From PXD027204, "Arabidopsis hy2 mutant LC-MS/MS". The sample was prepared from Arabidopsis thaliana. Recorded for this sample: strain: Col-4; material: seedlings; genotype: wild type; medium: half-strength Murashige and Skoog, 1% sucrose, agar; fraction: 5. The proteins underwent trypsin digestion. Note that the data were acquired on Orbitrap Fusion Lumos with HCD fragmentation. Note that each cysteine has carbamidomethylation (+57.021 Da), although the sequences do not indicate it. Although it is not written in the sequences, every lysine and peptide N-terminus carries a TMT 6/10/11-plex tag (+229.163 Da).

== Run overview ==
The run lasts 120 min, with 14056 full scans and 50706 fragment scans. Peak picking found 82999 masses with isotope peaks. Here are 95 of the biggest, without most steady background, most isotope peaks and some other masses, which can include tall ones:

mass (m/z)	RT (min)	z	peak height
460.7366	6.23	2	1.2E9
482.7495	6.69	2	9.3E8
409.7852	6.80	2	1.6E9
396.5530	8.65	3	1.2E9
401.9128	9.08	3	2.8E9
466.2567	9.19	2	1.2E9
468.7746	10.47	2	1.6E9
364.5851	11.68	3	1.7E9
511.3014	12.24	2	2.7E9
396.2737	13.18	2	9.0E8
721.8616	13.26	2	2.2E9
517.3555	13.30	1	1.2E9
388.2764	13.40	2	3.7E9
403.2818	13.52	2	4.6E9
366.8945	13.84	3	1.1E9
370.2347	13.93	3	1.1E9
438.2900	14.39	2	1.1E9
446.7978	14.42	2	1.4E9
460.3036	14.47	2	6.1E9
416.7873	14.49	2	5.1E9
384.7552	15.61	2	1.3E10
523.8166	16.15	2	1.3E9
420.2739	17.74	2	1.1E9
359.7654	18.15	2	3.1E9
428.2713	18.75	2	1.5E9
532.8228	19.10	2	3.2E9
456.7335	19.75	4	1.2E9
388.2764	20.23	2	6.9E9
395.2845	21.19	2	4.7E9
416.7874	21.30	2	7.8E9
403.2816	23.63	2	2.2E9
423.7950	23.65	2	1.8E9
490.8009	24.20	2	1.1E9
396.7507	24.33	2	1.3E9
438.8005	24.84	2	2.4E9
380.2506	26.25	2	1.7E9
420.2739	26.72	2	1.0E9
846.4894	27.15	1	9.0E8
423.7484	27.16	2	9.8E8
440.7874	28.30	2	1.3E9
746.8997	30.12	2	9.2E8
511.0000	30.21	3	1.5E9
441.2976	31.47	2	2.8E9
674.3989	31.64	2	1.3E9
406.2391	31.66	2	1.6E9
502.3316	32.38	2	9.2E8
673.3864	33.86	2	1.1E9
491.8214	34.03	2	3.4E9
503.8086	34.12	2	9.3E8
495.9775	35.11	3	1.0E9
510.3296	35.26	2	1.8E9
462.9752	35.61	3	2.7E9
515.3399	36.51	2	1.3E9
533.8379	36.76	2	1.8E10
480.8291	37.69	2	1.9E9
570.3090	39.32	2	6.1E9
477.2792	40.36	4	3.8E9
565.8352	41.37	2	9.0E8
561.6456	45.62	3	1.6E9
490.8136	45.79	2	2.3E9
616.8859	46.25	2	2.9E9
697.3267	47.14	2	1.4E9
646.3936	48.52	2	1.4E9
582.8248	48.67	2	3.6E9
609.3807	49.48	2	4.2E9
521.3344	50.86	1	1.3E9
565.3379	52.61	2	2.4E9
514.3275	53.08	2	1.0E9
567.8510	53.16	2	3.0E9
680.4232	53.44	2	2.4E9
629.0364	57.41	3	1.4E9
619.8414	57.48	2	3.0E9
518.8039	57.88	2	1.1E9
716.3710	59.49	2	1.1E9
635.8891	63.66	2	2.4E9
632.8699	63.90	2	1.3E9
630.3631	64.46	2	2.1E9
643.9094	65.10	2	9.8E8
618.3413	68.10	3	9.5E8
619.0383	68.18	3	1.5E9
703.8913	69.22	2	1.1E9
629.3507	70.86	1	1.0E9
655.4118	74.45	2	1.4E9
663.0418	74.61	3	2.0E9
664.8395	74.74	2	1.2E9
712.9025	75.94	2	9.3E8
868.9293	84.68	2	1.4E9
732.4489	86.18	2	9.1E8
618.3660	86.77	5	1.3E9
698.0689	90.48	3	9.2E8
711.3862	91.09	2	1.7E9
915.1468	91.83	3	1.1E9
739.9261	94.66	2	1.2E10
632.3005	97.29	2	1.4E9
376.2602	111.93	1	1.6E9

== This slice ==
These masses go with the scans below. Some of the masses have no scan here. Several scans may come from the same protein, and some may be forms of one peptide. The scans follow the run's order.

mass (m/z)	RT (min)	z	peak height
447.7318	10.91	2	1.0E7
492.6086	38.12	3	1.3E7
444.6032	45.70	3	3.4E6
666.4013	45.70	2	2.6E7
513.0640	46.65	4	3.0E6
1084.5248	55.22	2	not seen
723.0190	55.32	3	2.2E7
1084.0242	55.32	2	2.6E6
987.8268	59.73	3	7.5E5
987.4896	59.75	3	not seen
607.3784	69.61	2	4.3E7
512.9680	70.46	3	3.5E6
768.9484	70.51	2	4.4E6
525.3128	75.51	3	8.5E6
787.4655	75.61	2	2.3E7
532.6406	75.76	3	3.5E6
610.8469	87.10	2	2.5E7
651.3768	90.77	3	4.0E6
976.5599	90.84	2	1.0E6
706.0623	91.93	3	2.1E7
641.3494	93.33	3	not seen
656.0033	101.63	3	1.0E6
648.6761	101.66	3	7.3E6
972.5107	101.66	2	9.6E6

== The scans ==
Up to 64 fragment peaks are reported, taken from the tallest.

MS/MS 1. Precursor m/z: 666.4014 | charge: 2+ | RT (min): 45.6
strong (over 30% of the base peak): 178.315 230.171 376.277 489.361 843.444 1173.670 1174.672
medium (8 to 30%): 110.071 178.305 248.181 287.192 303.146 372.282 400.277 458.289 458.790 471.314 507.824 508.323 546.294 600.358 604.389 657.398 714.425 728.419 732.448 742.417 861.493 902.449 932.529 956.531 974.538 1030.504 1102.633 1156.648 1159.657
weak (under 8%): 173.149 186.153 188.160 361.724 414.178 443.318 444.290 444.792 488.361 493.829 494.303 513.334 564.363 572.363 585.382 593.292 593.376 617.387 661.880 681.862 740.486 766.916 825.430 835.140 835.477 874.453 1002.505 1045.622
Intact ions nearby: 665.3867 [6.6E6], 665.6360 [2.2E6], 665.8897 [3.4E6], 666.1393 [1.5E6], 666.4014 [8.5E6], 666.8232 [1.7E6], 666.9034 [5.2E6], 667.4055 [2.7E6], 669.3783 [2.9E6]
Annotated peaks: y1 +K 376.28; y2 +L 489.36; y3 +D 604.39; y4 +Q 732.45; y5 +E 861.49; y6 +A 932.53; y7 +L 1045.62; b1 +G 287.19; b2 +L 400.28; b3 +A 471.31; b4 +E 600.36; b5 +Q 728.42; b6 +D 843.44; b7 +L 956.53; b6-H2O 825.43; a2 372.28; a3 443.32; a4 572.36; precursor-H2O++ 657.40; cleaved tag 230.17
Sequences that fit:
1. GLAEQDLK: firm, 99%
Protein: protein-synthesizing GTPase (At1g04170, A0A384KBB6)

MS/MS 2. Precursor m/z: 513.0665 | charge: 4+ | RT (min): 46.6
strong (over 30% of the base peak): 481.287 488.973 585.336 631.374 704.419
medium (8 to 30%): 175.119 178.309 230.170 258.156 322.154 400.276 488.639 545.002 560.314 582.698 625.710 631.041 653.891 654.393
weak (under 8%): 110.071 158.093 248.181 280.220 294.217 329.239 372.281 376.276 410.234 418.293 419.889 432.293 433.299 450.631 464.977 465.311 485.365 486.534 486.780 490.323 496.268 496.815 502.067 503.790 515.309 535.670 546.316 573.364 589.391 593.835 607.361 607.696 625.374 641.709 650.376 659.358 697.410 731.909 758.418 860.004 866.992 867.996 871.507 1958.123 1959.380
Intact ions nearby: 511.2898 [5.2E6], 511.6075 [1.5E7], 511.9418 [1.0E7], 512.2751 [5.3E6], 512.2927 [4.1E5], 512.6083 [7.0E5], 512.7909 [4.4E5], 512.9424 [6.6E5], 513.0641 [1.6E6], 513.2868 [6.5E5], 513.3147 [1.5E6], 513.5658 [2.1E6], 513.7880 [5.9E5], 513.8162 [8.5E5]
Annotated peaks: y1 +R 175.12; y5 585.34; y8++ +EKD 593.84; y9++ +I 650.38; y10++ +Y 731.91; b1++ +K 294.22; b3++ +YI 432.29; b4++ +E 496.82; b5+++ +K 450.63; b6+++ +D 488.97; b8+++ +PA 545.00; b9+++ +L 582.70; b10+++ +E 625.71; y1-NH3 158.09; cleaved tag 230.17
Sequences that fit:
1. KYIEKDPALER: good, 85%
2. none of these: speculative, 15%
Protein: Chaperone protein ClpB3, chloroplastic (CLPB3, Q9LF37) (or a close relative)

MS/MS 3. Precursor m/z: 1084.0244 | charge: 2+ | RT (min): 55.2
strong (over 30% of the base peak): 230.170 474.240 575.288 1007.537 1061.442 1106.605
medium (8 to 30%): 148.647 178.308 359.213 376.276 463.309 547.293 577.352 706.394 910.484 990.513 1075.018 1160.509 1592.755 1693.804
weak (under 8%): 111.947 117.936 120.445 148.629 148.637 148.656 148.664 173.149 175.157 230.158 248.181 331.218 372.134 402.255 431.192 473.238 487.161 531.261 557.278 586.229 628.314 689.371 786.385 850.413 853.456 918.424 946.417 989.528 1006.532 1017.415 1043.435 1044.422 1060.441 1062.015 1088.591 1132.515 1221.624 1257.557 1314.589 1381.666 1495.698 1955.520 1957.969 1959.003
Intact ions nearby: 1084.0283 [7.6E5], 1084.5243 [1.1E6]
Annotated peaks: y1 +K 376.28; y2 +S 463.31; y3 +N 577.35; y4 +E 706.39; y5 +F 853.46; y6 +G 910.48; y7 +P 1007.54; y8 +V 1106.61; y9 +D 1221.62; y10 +C 1381.67; y11 +N 1495.70; y12 +P 1592.76; y13 +T 1693.80; b1 +E 359.21; b2 +D 474.24; b3 +T 575.29; b5 +PN 786.39; b6 +C 946.42; b7 +D 1061.44; b8 +V 1160.51; b9 +P 1257.56; b10 +G 1314.59; y4-NH3 689.37; y7-H2O 989.53; y7-NH3 990.51; y8-H2O 1088.59; b3-H2O 557.28; b7-H2O 1043.44; b7-NH3 1044.42; a1 331.22; a3 547.29; a6 918.42; a8 1132.52; precursor-H2O++ 1075.02; int(PNC) 372.13; int(PGFE) 431.19; int(PNCD) 487.16; int(PNCDV) 586.23; cleaved tag 230.17
Sequences that fit:
1. EDTPNCDVPGFENSK: firm, 99%
Protein: protein-synthesizing GTPase (At1g04170, A0A384KBB6)

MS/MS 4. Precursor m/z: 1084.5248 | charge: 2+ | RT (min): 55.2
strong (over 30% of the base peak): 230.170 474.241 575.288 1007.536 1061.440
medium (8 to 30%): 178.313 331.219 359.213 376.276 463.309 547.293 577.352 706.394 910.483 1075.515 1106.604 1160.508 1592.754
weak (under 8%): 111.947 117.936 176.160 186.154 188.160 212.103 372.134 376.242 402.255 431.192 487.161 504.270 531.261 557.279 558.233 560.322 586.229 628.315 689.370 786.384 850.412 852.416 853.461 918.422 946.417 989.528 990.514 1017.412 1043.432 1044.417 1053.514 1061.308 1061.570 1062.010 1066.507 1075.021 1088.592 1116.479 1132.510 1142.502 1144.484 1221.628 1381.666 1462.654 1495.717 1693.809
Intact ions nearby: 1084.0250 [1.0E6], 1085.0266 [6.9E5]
Annotated peaks: y1 +K 376.28; y2 +S 463.31; y3 +N 577.35; y4 +E 706.39; y5 +F 853.46; y6 +G 910.48; y7 +P 1007.54; y7++ 504.27; y8 +V 1106.60; y9 +D 1221.63; y10 +C 1381.67; y11 +N 1495.72; y12 +P 1592.75; y13 +T 1693.81; b1 +E 359.21; b2 +D 474.24; b3 +T 575.29; b5 +PN 786.38; b6 +C 946.42; b7 +D 1061.44; b8 +V 1160.51; y3-NH3 560.32; y4-NH3 689.37; y7-H2O 989.53; y7-NH3 990.51; y8-H2O 1088.59; b3-H2O 557.28; b7-H2O 1043.43; b7-NH3 1044.42; b8-H2O 1142.50; a1 331.22; a3 547.29; a6 918.42; a8 1132.51; precursor-H2O++ 1075.02; precursor-NH3++ 1075.52; int(PN) 212.10; int(PNC) 372.13; int(PGFE) 431.19; int(PNCD) 487.16; int(PNCDV) 586.23; cleaved tag 230.17
Sequences that fit:
1. EDTPNCDVPGFENSK as its M+1 isotope: firm, 99%
Protein: protein-synthesizing GTPase (At1g04170, A0A384KBB6)

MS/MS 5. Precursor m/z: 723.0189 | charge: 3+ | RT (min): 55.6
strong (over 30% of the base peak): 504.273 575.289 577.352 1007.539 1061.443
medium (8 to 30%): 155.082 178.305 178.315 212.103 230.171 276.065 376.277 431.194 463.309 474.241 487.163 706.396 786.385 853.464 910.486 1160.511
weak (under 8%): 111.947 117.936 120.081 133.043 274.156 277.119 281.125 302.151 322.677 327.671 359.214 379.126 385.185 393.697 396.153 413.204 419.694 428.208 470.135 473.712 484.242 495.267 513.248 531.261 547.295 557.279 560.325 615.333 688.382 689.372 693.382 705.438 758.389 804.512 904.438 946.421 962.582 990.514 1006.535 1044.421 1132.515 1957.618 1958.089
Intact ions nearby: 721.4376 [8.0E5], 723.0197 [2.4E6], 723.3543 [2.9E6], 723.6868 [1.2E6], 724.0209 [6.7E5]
The same neutral mass as scan 3, at another charge and at about the same time. Shared peaks include that scan's b8, y1, y2, y3, y4, y5, y6 and y7.
Annotated peaks: y1 +K 376.28; y2 +S 463.31; y3 +N 577.35; y4 +E 706.40; y5 +F 853.46; y6 +G 910.49; y7 +P 1007.54; y7++ 504.27; b1 +E 359.21; b2 +D 474.24; b3 +T 575.29; b5 +PN 786.39; b6 +C 946.42; b7 +D 1061.44; b8 +V 1160.51; y3-NH3 560.33; y4-H2O 688.38; y4-NH3 689.37; y7-NH3 990.51; y7-H2O++ 495.27; b3-H2O 557.28; b7-NH3 1044.42; a3 547.30; a5 758.39; a8 1132.52; int(PG) 155.08; int(PN) 212.10; int(CD) 276.07; int(FE) 277.12; int(PGF) 302.15; int(PGFE) 431.19; int(PNCD) 487.16; F immonium 120.08; C(cam) immonium 133.04; cleaved tag 230.17
Sequences that fit:
1. EDTPNCDVPGFENSK: firm, 99%
Protein: protein-synthesizing GTPase (At1g04170, A0A384KBB6)

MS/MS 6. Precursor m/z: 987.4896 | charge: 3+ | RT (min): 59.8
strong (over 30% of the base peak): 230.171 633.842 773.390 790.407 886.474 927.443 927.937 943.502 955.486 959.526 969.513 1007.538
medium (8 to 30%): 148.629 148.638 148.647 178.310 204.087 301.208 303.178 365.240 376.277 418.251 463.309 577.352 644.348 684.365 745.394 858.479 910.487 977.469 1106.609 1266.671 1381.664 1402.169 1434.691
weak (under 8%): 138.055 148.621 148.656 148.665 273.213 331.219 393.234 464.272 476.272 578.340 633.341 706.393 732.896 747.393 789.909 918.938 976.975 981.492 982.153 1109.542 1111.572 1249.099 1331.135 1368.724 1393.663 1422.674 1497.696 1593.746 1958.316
Compared with scan 5, this peptide measures about 793.41 Da heavier. The peaks in common include that scan's y1, y2, y3, y4, y6 and y7.
Annotated peaks: y1 +K 376.28; y2 +S 463.31; y3 +N 577.35; y4 +E 706.39; y6 +GF 910.49; y7 +P 1007.54; y8 +V 1106.61; y10 +CD 1381.66; y12 +PN(+0.98) 1593.75; y19++ 1249.10; b1 +A 301.21; b2 +Y 464.27; b8 1266.67; b8++ 633.84; b9++ +T 684.37; b10++ +P 732.90; b11++ +N(+0.98) 790.41; b13++ +CD 927.94; b14++ +V 977.47; b13-H2O++ 918.94; a1 273.21; precursor-H2O+++ 981.49; cleaved tag 230.17
Sequences that fit:
1. AYGSGKEDTPN(+0.98)CDVPGFENSK: firm, 99%
Protein: protein-synthesizing GTPase (At1g04170, A0A384KBB6)

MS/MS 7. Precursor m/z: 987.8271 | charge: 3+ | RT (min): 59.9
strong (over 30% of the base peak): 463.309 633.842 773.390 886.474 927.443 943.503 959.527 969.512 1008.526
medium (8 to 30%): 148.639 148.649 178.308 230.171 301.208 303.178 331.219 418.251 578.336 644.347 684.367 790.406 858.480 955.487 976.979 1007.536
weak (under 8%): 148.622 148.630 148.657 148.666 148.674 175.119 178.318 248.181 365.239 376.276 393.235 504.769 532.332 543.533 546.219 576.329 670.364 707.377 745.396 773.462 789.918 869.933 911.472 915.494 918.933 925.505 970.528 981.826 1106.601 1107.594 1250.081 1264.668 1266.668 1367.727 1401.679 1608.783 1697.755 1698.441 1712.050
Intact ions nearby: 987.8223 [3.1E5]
Annotated peaks: y1 +K 376.28; y2 +S 463.31; y3 +N(+0.98) 578.34; y4 +E 707.38; y6 +GF 911.47; y7 +P 1008.53; y7++ 504.77; y8 +V 1107.59; b1 +A 301.21; b7++ 576.33; b8 +D 1266.67; b8++ 633.84; b9 +T 1367.73; b9++ 684.37; b11++ +PN 789.92; b12++ +C 869.93; b13++ +D 927.44; b14++ +V 976.98; b13-NH3++ 918.93; precursor-NH3+++ 981.83; int(PGFEN(+0.98)) 546.22; cleaved tag 230.17
Sequences that fit:
1. AYGSGKEDTPNCDVPGFEN(+0.98)SK as its M+1 isotope: good, 90%
Protein: protein-synthesizing GTPase (At1g04170, A0A384KBB6)

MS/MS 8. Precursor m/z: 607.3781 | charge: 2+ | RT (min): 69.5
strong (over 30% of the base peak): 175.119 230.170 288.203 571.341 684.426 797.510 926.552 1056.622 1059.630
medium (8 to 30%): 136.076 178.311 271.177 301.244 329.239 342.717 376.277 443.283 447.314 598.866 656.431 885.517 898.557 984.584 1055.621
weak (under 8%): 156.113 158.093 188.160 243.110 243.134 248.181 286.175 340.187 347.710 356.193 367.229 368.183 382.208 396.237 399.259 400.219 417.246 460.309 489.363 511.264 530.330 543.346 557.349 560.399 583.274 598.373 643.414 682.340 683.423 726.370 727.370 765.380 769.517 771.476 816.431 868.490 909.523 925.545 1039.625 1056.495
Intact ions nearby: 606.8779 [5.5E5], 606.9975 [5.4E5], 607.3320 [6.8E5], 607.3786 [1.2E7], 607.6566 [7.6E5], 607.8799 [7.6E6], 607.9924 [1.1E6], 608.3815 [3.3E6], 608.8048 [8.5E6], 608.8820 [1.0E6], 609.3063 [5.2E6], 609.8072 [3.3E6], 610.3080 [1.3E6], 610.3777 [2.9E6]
Annotated peaks: y1 +R 175.12; y2 +I 288.20; y3 +E 417.25; y4 +I 530.33; y5 +L 643.41; y6 +Q 771.48; y7 +N 885.52; b1 +V 329.24; b2 +N 443.28; b3 +Q 571.34; b4 +L 684.43; b5 +I 797.51; b6 +E 926.55; y1-NH3 158.09; y2-NH3 271.18; y3-NH3 400.22; y7-NH3 868.49; b6-NH3 909.52; a1 301.24; a3 543.35; a4 656.43; a5 769.52; a6 898.56; precursor-H2O++ 598.37; precursor-NH3++ 598.87; int(NQ) 243.11; int(IE) 243.13; int(NQL) 356.19; cleaved tag 230.17
Sequences that fit:
1. VNQLIEIR: firm, 99%
Protein: protein-synthesizing GTPase (At1g04170, A0A384KBB6)

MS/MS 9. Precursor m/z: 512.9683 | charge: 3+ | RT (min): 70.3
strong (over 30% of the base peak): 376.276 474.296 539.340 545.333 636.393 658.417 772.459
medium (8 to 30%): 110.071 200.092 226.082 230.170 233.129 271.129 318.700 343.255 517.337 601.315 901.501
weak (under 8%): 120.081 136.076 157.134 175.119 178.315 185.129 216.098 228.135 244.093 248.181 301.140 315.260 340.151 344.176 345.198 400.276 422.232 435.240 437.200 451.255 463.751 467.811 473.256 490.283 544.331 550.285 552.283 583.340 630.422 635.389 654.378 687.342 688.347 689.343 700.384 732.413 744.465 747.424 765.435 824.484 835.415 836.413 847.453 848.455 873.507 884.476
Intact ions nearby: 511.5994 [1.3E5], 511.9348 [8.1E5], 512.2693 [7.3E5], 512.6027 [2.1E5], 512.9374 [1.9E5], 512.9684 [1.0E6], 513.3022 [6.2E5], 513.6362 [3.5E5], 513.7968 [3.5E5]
Annotated peaks: y1 +K 376.28; y2 +Y 539.34; y3 +P 636.39; y3++ 318.70; y4 +E 765.44; b1 +I 343.26; b2 +M 474.30; b3 +A 545.33; b4 +I 658.42; b5 +N 772.46; b6 +E 901.50; y4-H2O 747.42; b6-NH3 884.48; a1 315.26; a3 517.34; a4 630.42; a5 744.47; a6 873.51; int(AI-CO) 157.13; int(AI) 185.13; int(NE-CO) 216.10; int(NE-H2O) 226.08; int(IN) 228.14; int(NE) 244.09; Y immonium 136.08; cleaved tag 230.17
Sequences that fit:
1. IMAINEPYK: firm, 99%
Protein: threonine--tRNA ligase (AT9943_LOCUS6371, A0A7G2EBF0)
Another precursor seems to contribute: DQQVFHLMMR (3+, m/z 511.94): y1 175.12; y3 437.20; b2 473.26; y4 550.29; b3 601.32; y5 687.34; b4 700.38; b5 847.45

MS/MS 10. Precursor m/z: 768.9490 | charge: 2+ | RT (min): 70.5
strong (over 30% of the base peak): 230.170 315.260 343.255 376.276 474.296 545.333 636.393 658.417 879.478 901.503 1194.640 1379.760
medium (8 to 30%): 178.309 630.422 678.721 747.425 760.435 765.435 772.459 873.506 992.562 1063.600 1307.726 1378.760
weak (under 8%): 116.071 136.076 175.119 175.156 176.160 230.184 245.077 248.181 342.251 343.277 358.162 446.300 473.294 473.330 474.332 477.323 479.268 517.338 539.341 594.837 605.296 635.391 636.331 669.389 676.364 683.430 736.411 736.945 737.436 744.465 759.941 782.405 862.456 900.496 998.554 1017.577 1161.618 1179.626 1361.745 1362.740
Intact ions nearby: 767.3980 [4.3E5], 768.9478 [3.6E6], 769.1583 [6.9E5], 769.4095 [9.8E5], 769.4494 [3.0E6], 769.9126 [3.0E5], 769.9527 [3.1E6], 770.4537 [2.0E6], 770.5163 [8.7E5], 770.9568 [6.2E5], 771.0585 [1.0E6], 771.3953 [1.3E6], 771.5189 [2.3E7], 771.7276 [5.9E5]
Same neutral mass as scan 9, in a different charge state and at about the same time. Shared peaks include that scan's b3, b4, b5, b6, y1, y2, y3 and y4.
Annotated peaks: y1 +K 376.28; y2 +Y 539.34; y3 +P 636.39; y4 +E 765.44; y5 +N 879.48; y6 +I 992.56; y7 +A 1063.60; y8 +M 1194.64; b1 +I 343.26; b2 +M 474.30; b3 +A 545.33; b4 +I 658.42; b5 +N 772.46; b6 +E 901.50; b7 +P 998.55; b8 +Y 1161.62; y4-H2O 747.43; y5-NH3 862.46; a1 315.26; a2 446.30; a3 517.34; a4 630.42; a5 744.47; a6 873.51; precursor-H2O++ 759.94; precursor-NH3++ 760.44; Y immonium 136.08; cleaved tag 230.17
Sequences that fit:
1. IMAINEPYK: firm, 99%
Protein: threonine--tRNA ligase (AT9943_LOCUS6371, A0A7G2EBF0)

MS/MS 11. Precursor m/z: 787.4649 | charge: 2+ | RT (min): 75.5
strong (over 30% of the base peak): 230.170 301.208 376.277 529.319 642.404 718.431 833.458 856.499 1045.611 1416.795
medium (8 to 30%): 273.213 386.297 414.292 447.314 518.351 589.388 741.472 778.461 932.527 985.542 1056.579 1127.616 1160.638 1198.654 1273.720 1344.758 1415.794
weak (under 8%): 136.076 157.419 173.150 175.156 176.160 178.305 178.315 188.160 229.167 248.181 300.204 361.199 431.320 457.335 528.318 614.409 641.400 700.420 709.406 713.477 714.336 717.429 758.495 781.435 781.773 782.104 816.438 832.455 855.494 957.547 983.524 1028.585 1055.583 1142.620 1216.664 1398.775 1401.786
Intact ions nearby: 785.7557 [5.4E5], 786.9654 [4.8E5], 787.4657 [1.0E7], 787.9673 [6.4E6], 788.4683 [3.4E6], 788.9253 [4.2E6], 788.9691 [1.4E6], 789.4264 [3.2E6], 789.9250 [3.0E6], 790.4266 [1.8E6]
Annotated peaks: y1 +K 376.28; y2 +A 447.31; y3 +A 518.35; y4 +A 589.39; y5 +E 718.43; y6 +D 833.46; y7 +V 932.53; y8 +L 1045.61; y9 +D 1160.64; y10 +I 1273.72; b1 +A 301.21; b2 +I 414.29; b3 +D 529.32; b4 +L 642.40; b5 +V 741.47; b6 +D 856.50; b7 +E 985.54; b8 +A 1056.58; b9 +A 1127.62; b10 +A 1198.65; y5-H2O 700.42; y6-NH3 816.44; y8-NH3 1028.59; y9-H2O 1142.62; a1 273.21; a2 386.30; a4 614.41; a5 713.48; a7 957.55; precursor-H2O++ 778.46; cleaved tag 230.17
Sequences that fit:
1. AIDLVDEAAAK: firm, 99%
Protein: Chaperone protein ClpB3, chloroplastic (CLPB3, Q9LF37)

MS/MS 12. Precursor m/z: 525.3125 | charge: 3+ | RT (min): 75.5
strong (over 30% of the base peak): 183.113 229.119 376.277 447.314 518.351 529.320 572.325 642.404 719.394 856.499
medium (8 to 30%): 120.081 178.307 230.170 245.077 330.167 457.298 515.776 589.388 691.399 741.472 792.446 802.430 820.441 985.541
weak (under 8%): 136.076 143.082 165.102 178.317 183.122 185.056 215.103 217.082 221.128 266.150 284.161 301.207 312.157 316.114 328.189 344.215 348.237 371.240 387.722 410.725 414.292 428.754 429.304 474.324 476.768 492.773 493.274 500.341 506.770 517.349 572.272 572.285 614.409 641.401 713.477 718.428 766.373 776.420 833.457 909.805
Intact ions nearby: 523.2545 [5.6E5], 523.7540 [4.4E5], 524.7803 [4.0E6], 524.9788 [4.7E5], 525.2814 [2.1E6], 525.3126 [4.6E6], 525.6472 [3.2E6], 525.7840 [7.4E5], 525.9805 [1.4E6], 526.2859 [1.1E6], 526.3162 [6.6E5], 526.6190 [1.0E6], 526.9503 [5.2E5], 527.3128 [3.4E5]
Same neutral mass as scan 11, at another charge and at about the same time. Shared peaks include that scan's b6, b7, y1, y2, y3, y4, y5 and y6.
Annotated peaks: y1 +K 376.28; y2 +A 447.31; y3 +A 518.35; y4 +A 589.39; y5 +E 718.43; y6 +D 833.46; b1 +A 301.21; b2 +I 414.29; b3 +D 529.32; b4 +L 642.40; b5 +V 741.47; b6 +D 856.50; b7 +E 985.54; y2-H2O 429.30; y3-H2O 500.34; a4 614.41; a5 713.48; int(DEA) 316.11; int(DLV) 328.19; cleaved tag 230.17
Sequences that fit:
1. AIDLVDEAAAK: firm, 99%
Protein: Chaperone protein ClpB3, chloroplastic (CLPB3, Q9LF37)

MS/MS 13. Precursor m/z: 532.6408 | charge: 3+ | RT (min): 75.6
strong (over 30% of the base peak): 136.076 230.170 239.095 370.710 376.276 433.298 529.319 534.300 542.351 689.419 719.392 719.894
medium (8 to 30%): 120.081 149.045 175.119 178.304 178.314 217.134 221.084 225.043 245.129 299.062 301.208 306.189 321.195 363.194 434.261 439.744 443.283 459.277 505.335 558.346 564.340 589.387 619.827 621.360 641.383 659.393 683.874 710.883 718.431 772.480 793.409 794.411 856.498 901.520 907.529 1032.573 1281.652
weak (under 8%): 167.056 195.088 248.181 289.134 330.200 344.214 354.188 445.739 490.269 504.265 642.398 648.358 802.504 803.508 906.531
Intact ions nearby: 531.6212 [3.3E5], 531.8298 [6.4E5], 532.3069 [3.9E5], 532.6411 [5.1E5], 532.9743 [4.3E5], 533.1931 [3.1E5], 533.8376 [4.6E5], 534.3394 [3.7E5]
Annotated peaks: y1 +K 376.28; y2 +G 433.30; y3 +M 564.34; y4 +G 621.36; y6 +GD 793.41; b1 +N 344.21; b2 +V 443.28; b3 +V 542.35; b4 +F 689.42; b5 +I 802.50; F immonium 120.08; cleaved tag 230.17; y6 isotope 794.41; b5 isotope 803.51
Sequences that fit:
1. NVVFIGDGMGK as its M+1 isotope: good, 90%
Protein: Probable pectinesterase/pectinesterase inhibitor 51 (PME51, Q9LXD9) (or a close relative)

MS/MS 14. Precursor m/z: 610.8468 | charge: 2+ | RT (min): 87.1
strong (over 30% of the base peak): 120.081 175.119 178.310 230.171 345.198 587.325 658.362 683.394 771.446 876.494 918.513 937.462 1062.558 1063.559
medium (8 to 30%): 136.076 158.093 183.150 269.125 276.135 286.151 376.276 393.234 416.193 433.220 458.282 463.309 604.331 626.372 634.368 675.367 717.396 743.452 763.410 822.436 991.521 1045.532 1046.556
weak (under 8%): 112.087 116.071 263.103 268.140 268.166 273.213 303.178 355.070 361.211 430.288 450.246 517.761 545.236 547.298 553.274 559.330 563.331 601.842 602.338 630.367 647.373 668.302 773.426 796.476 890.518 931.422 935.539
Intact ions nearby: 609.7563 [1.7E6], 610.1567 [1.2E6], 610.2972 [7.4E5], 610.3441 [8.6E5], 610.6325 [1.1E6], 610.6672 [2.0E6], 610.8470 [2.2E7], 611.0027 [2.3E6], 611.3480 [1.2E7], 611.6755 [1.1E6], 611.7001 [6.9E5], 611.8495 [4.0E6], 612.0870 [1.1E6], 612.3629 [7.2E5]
Annotated peaks: y1 +R 175.12; y2 +Q 303.18; y3 +F 450.25; y4 +L 563.33; y5 +A 634.37; y6 +E 763.41; y7 +L 876.49; b1 +D 345.20; b2 +L 458.28; b3 +E 587.33; b4 +A 658.36; b5 +L 771.45; b6 +F 918.51; y1-NH3 158.09; y2-NH3 286.15; y3-NH3 433.22; a2 430.29; a3 559.33; a4 630.37; a5 743.45; a6 890.52; precursor-H2O++ 601.84; precursor-NH3++ 602.34; int(FQ) 276.14; R-NH3 immonium 112.09; F immonium 120.08; cleaved tag 230.17
Sequences that fit:
1. DLEALFQR: firm, 99%
Protein: Chaperone protein ClpB3, chloroplastic (CLPB3, Q9LF37)
Another precursor seems to contribute: YPGGAFDPLGYSK (3+, m/z 610.67): y1 376.28; y2 463.31; b4 604.33; y3 626.37; b5 675.37; y4 683.39; y5 796.48; b6 822.44; b7 937.46

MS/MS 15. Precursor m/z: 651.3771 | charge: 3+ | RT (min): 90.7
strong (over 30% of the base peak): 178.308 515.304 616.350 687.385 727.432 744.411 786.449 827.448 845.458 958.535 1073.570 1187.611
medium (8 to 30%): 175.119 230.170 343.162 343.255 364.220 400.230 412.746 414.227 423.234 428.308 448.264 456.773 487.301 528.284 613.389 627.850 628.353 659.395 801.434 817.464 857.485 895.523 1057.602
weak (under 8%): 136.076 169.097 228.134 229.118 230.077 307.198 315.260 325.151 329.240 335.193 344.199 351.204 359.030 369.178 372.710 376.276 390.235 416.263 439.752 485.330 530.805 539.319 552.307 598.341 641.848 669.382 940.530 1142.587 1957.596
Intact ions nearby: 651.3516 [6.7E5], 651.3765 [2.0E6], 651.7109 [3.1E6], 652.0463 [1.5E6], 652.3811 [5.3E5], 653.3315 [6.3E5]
Annotated peaks: y1 +R 175.12; y3 +IQ 416.26; y4 +A 487.30; y6 +AE 687.39; y7 +V 786.45; y8 +A 857.49; y9 +T 958.54; y10 +V 1057.60; b1 +V 329.24; b2 +V 428.31; b3 +G 485.33; b4 +Q 613.39; b5 +N 727.43; b7 +PA 895.52; y9-H2O 940.53; int(PAVTAV) 539.32; cleaved tag 230.17
Sequences that fit:
1. VVGQNPAVTAVAEAIQR: firm, 99%
Protein: Chaperone protein ClpB3, chloroplastic (CLPB3, Q9LF37)

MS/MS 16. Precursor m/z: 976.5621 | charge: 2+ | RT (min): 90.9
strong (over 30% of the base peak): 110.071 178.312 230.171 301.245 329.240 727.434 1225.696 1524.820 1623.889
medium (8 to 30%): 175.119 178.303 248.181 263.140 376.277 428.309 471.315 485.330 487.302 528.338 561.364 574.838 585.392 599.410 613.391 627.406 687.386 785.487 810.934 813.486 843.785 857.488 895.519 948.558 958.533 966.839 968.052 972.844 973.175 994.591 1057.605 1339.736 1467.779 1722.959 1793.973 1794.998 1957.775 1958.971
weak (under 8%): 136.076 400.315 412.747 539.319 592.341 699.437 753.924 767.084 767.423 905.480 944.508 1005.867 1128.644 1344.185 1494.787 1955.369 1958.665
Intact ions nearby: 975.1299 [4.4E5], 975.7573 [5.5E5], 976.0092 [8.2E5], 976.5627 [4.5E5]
The same neutral mass as scan 15, in a different charge state and at about the same time. Recurring here: that scan's b5, b7, y1, y4, y6, y8, y9 and y10.
Annotated peaks: y1 +R 175.12; y4 +AIQ 487.30; y6 +AE 687.39; y8 +AV 857.49; y9 +T 958.53; y10 +V 1057.61; y11 +A 1128.64; y12 +P 1225.70; y13 +N 1339.74; y15 +GQ 1524.82; y16 +V 1623.89; b1 +V 329.24; b2 +V 428.31; b3 +G 485.33; b4 +Q 613.39; b5 +N 727.43; b7 +PA 895.52; b8 +V 994.59; a1 301.25; a2 400.32; a4 585.39; a5 699.44; precursor-NH3++ 968.05; int(PAVTAV) 539.32; cleaved tag 230.17
Sequences that fit:
1. VVGQNPAVTAVAEAIQR: firm, 99%
Protein: Chaperone protein ClpB3, chloroplastic (CLPB3, Q9LF37)

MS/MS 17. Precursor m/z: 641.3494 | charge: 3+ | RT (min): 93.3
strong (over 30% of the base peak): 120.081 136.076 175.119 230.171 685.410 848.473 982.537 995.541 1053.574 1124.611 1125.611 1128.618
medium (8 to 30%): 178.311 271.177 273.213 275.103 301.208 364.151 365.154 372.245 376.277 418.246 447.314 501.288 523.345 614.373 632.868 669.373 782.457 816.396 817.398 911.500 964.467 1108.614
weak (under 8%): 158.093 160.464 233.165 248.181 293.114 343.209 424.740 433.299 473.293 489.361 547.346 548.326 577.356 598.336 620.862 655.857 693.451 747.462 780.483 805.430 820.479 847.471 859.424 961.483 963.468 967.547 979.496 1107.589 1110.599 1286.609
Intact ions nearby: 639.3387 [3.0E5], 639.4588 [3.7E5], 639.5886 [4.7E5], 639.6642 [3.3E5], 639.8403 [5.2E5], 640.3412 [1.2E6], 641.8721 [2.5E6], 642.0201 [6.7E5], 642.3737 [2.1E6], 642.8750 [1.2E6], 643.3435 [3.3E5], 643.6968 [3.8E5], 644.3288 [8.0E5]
Annotated peaks: y1 +K 376.28; y2 +F 523.35; y4 +GI 693.45; y5 +S 780.48; b3 +LGF 547.35; b5 +EE 805.43; b7 +SS 979.50; b10 +YSG 1286.61; b7-H2O 961.48; F immonium 120.08; Y immonium 136.08; cleaved tag 230.17
Sequences that fit:
1. LGFEESSYSGIFK: good, 90%
Protein: threonine--tRNA ligase (AT9943_LOCUS6371, A0A7G2EBF0)
Another precursor seems to contribute: AAELAYFLR (2+, m/z 641.87): y1 175.12; b2 372.25; b3 501.29; y4 598.34; b4 614.37; y5 669.37; b5 685.41; y6 782.46; b6 848.47; y7 911.50; y8 982.54; b7 995.54

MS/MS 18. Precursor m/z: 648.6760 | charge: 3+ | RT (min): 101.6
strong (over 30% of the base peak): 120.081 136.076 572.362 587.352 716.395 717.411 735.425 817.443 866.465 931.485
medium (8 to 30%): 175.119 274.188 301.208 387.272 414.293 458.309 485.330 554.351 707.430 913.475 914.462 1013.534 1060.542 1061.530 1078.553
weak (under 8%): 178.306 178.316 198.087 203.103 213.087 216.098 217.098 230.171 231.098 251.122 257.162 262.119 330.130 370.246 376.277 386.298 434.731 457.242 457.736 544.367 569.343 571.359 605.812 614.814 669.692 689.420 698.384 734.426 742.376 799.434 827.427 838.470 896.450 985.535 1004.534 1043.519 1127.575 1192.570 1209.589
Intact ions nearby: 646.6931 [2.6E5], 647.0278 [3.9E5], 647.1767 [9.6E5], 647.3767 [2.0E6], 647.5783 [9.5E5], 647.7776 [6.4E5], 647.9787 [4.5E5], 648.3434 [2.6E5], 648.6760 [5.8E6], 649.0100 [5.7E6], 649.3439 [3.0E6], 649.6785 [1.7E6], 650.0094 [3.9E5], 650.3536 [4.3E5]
Annotated peaks: y1 +R 175.12; y2 +V 274.19; y3 +L 387.27; y4 +A 458.31; y5 +E 587.35; y6 +E 716.40; y7 +T 817.44; y8 +N 931.49; y9 +F 1078.55; y10 +M 1209.59; b1 +A 301.21; b2 +L 414.29; b3 +A 485.33; b4 +S 572.36; b5 +Y 735.43; b6 +M 866.47; b7 +F 1013.53; b8 +N 1127.58; y2-NH3 257.16; y3-NH3 370.25; y5-H2O 569.34; y6-H2O 698.38; y7-H2O 799.43; y8-H2O 913.48; y8-NH3 914.46; y8-H2O++ 457.24; y8-NH3++ 457.74; y9-H2O 1060.54; y9-NH3 1061.53; y10-NH3 1192.57; b4-H2O 554.35; b5-H2O 717.41; a2 386.30; a4 544.37; a5 707.43; a6 838.47; a7 985.54; int(NT-H2O) 198.09; int(TE-CO) 203.10; int(TE-H2O) 213.09; int(NT) 216.10; int(TE) 231.10; int(FN) 262.12; int(EEA) 330.13; F immonium 120.08; Y immonium 136.08; cleaved tag 230.17
Sequences that fit:
1. ALASYMFNTEEALVR: firm, 99%
Protein: Chaperone protein ClpB3, chloroplastic (CLPB3, Q9LF37)

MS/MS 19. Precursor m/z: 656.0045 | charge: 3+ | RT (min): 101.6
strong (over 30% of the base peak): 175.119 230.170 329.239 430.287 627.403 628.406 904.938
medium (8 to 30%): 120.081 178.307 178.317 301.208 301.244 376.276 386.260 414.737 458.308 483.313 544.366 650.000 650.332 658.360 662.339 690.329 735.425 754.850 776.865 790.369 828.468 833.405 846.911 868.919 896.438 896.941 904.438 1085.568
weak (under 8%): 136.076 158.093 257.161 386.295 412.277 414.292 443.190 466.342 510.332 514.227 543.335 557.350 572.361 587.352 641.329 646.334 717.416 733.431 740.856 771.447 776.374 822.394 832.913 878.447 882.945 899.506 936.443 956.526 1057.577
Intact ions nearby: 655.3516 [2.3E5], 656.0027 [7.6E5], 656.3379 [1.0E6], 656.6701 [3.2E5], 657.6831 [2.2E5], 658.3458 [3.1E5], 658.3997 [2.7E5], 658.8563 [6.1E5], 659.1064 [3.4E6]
Relative to scan 18, the neutral mass is about 21.99 Da heavier. The peaks in common include that scan's b1, b2, b4, b5, y1, y4 and y5.
Annotated peaks: y1 +R 175.12; y4 +ALV 458.31; y5 +E 587.35; y13++ 776.87; y14++ +L 833.41; b1 +A 301.21; b2 +L 414.29; b4 +AS 572.36; b5 +Y 735.43; y1-NH3 158.09; y2-NH3 257.16; y7-NH3 822.39; y8-NH3 936.44; b5-H2O 717.42; a2 386.30; a4 544.37; precursor-H2O+++ 650.00; precursor-NH3+++ 650.33; F immonium 120.08; Y immonium 136.08; cleaved tag 230.17
Sequences that fit:
1. ALASYMFNTEEALVR with a sodium ion in place of a proton (+21.982 Da); the site is not settled: good, 90%
Protein: Chaperone protein ClpB3, chloroplastic (CLPB3, Q9LF37)

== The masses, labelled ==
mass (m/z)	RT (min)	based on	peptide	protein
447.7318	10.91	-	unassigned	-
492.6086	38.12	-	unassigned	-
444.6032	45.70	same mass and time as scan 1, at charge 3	GLAEQDLK	protein-synthesizing GTPase (A0A384KBB6)
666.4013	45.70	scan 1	GLAEQDLK	protein-synthesizing GTPase (A0A384KBB6)
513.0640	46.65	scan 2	KYIEKDPALER	CLPB3 (or a close relative)
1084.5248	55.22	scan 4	EDTPNCDVPGFENSK as its M+1 isotope	protein-synthesizing GTPase (A0A384KBB6)
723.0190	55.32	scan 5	EDTPNCDVPGFENSK	protein-synthesizing GTPase (A0A384KBB6)
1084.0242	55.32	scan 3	EDTPNCDVPGFENSK	protein-synthesizing GTPase (A0A384KBB6)
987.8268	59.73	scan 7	AYGSGKEDTPNCDVPGFEN(+0.98)SK as its M+1 isotope	protein-synthesizing GTPase (A0A384KBB6)
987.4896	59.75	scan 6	AYGSGKEDTPN(+0.98)CDVPGFENSK	protein-synthesizing GTPase (A0A384KBB6)
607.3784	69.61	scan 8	VNQLIEIR	protein-synthesizing GTPase (A0A384KBB6)
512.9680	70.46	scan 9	IMAINEPYK	threonine--tRNA ligase (A0A7G2EBF0)
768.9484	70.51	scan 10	IMAINEPYK	threonine--tRNA ligase (A0A7G2EBF0)
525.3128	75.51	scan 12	AIDLVDEAAAK	CLPB3
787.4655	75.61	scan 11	AIDLVDEAAAK	CLPB3
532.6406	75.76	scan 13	NVVFIGDGMGK as its M+1 isotope	PME51 (or a close relative)
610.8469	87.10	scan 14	DLEALFQR	CLPB3
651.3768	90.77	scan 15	VVGQNPAVTAVAEAIQR	CLPB3
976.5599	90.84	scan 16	VVGQNPAVTAVAEAIQR	CLPB3
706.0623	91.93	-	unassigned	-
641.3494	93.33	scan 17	LGFEESSYSGIFK	threonine--tRNA ligase (A0A7G2EBF0)
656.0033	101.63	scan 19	ALASYMFNTEEALVR + a sodium ion in place of a proton (+21.982 Da) (site open)	CLPB3
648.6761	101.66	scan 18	ALASYMFNTEEALVR	CLPB3
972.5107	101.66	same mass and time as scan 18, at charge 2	ALASYMFNTEEALVR	CLPB3

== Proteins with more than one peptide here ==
- Scans 1, 3, 4, 5, 6, 7 and 8: 4 peptides of protein-synthesizing GTPase (At1g04170, A0A384KBB6). These scans cover residues 6-13, 96-116 and 283-290 of its 465 residues.
- Scans 2, 11, 12, 14, 15, 16, 18 and 19: 5 peptides of Chaperone protein ClpB3, chloroplastic (CLPB3, Q9LF37). These scans cover residues 162-169, 397-407, 466-476, 650-666 and 697-711 of its 968 residues. 1 of the peptides could also come from a close relative.
- Scans 9, 10 and 17: 2 peptides of threonine--tRNA ligase (AT9943_LOCUS6371, A0A7G2EBF0). These scans cover residues 154-166 and 307-315 of its 768 residues.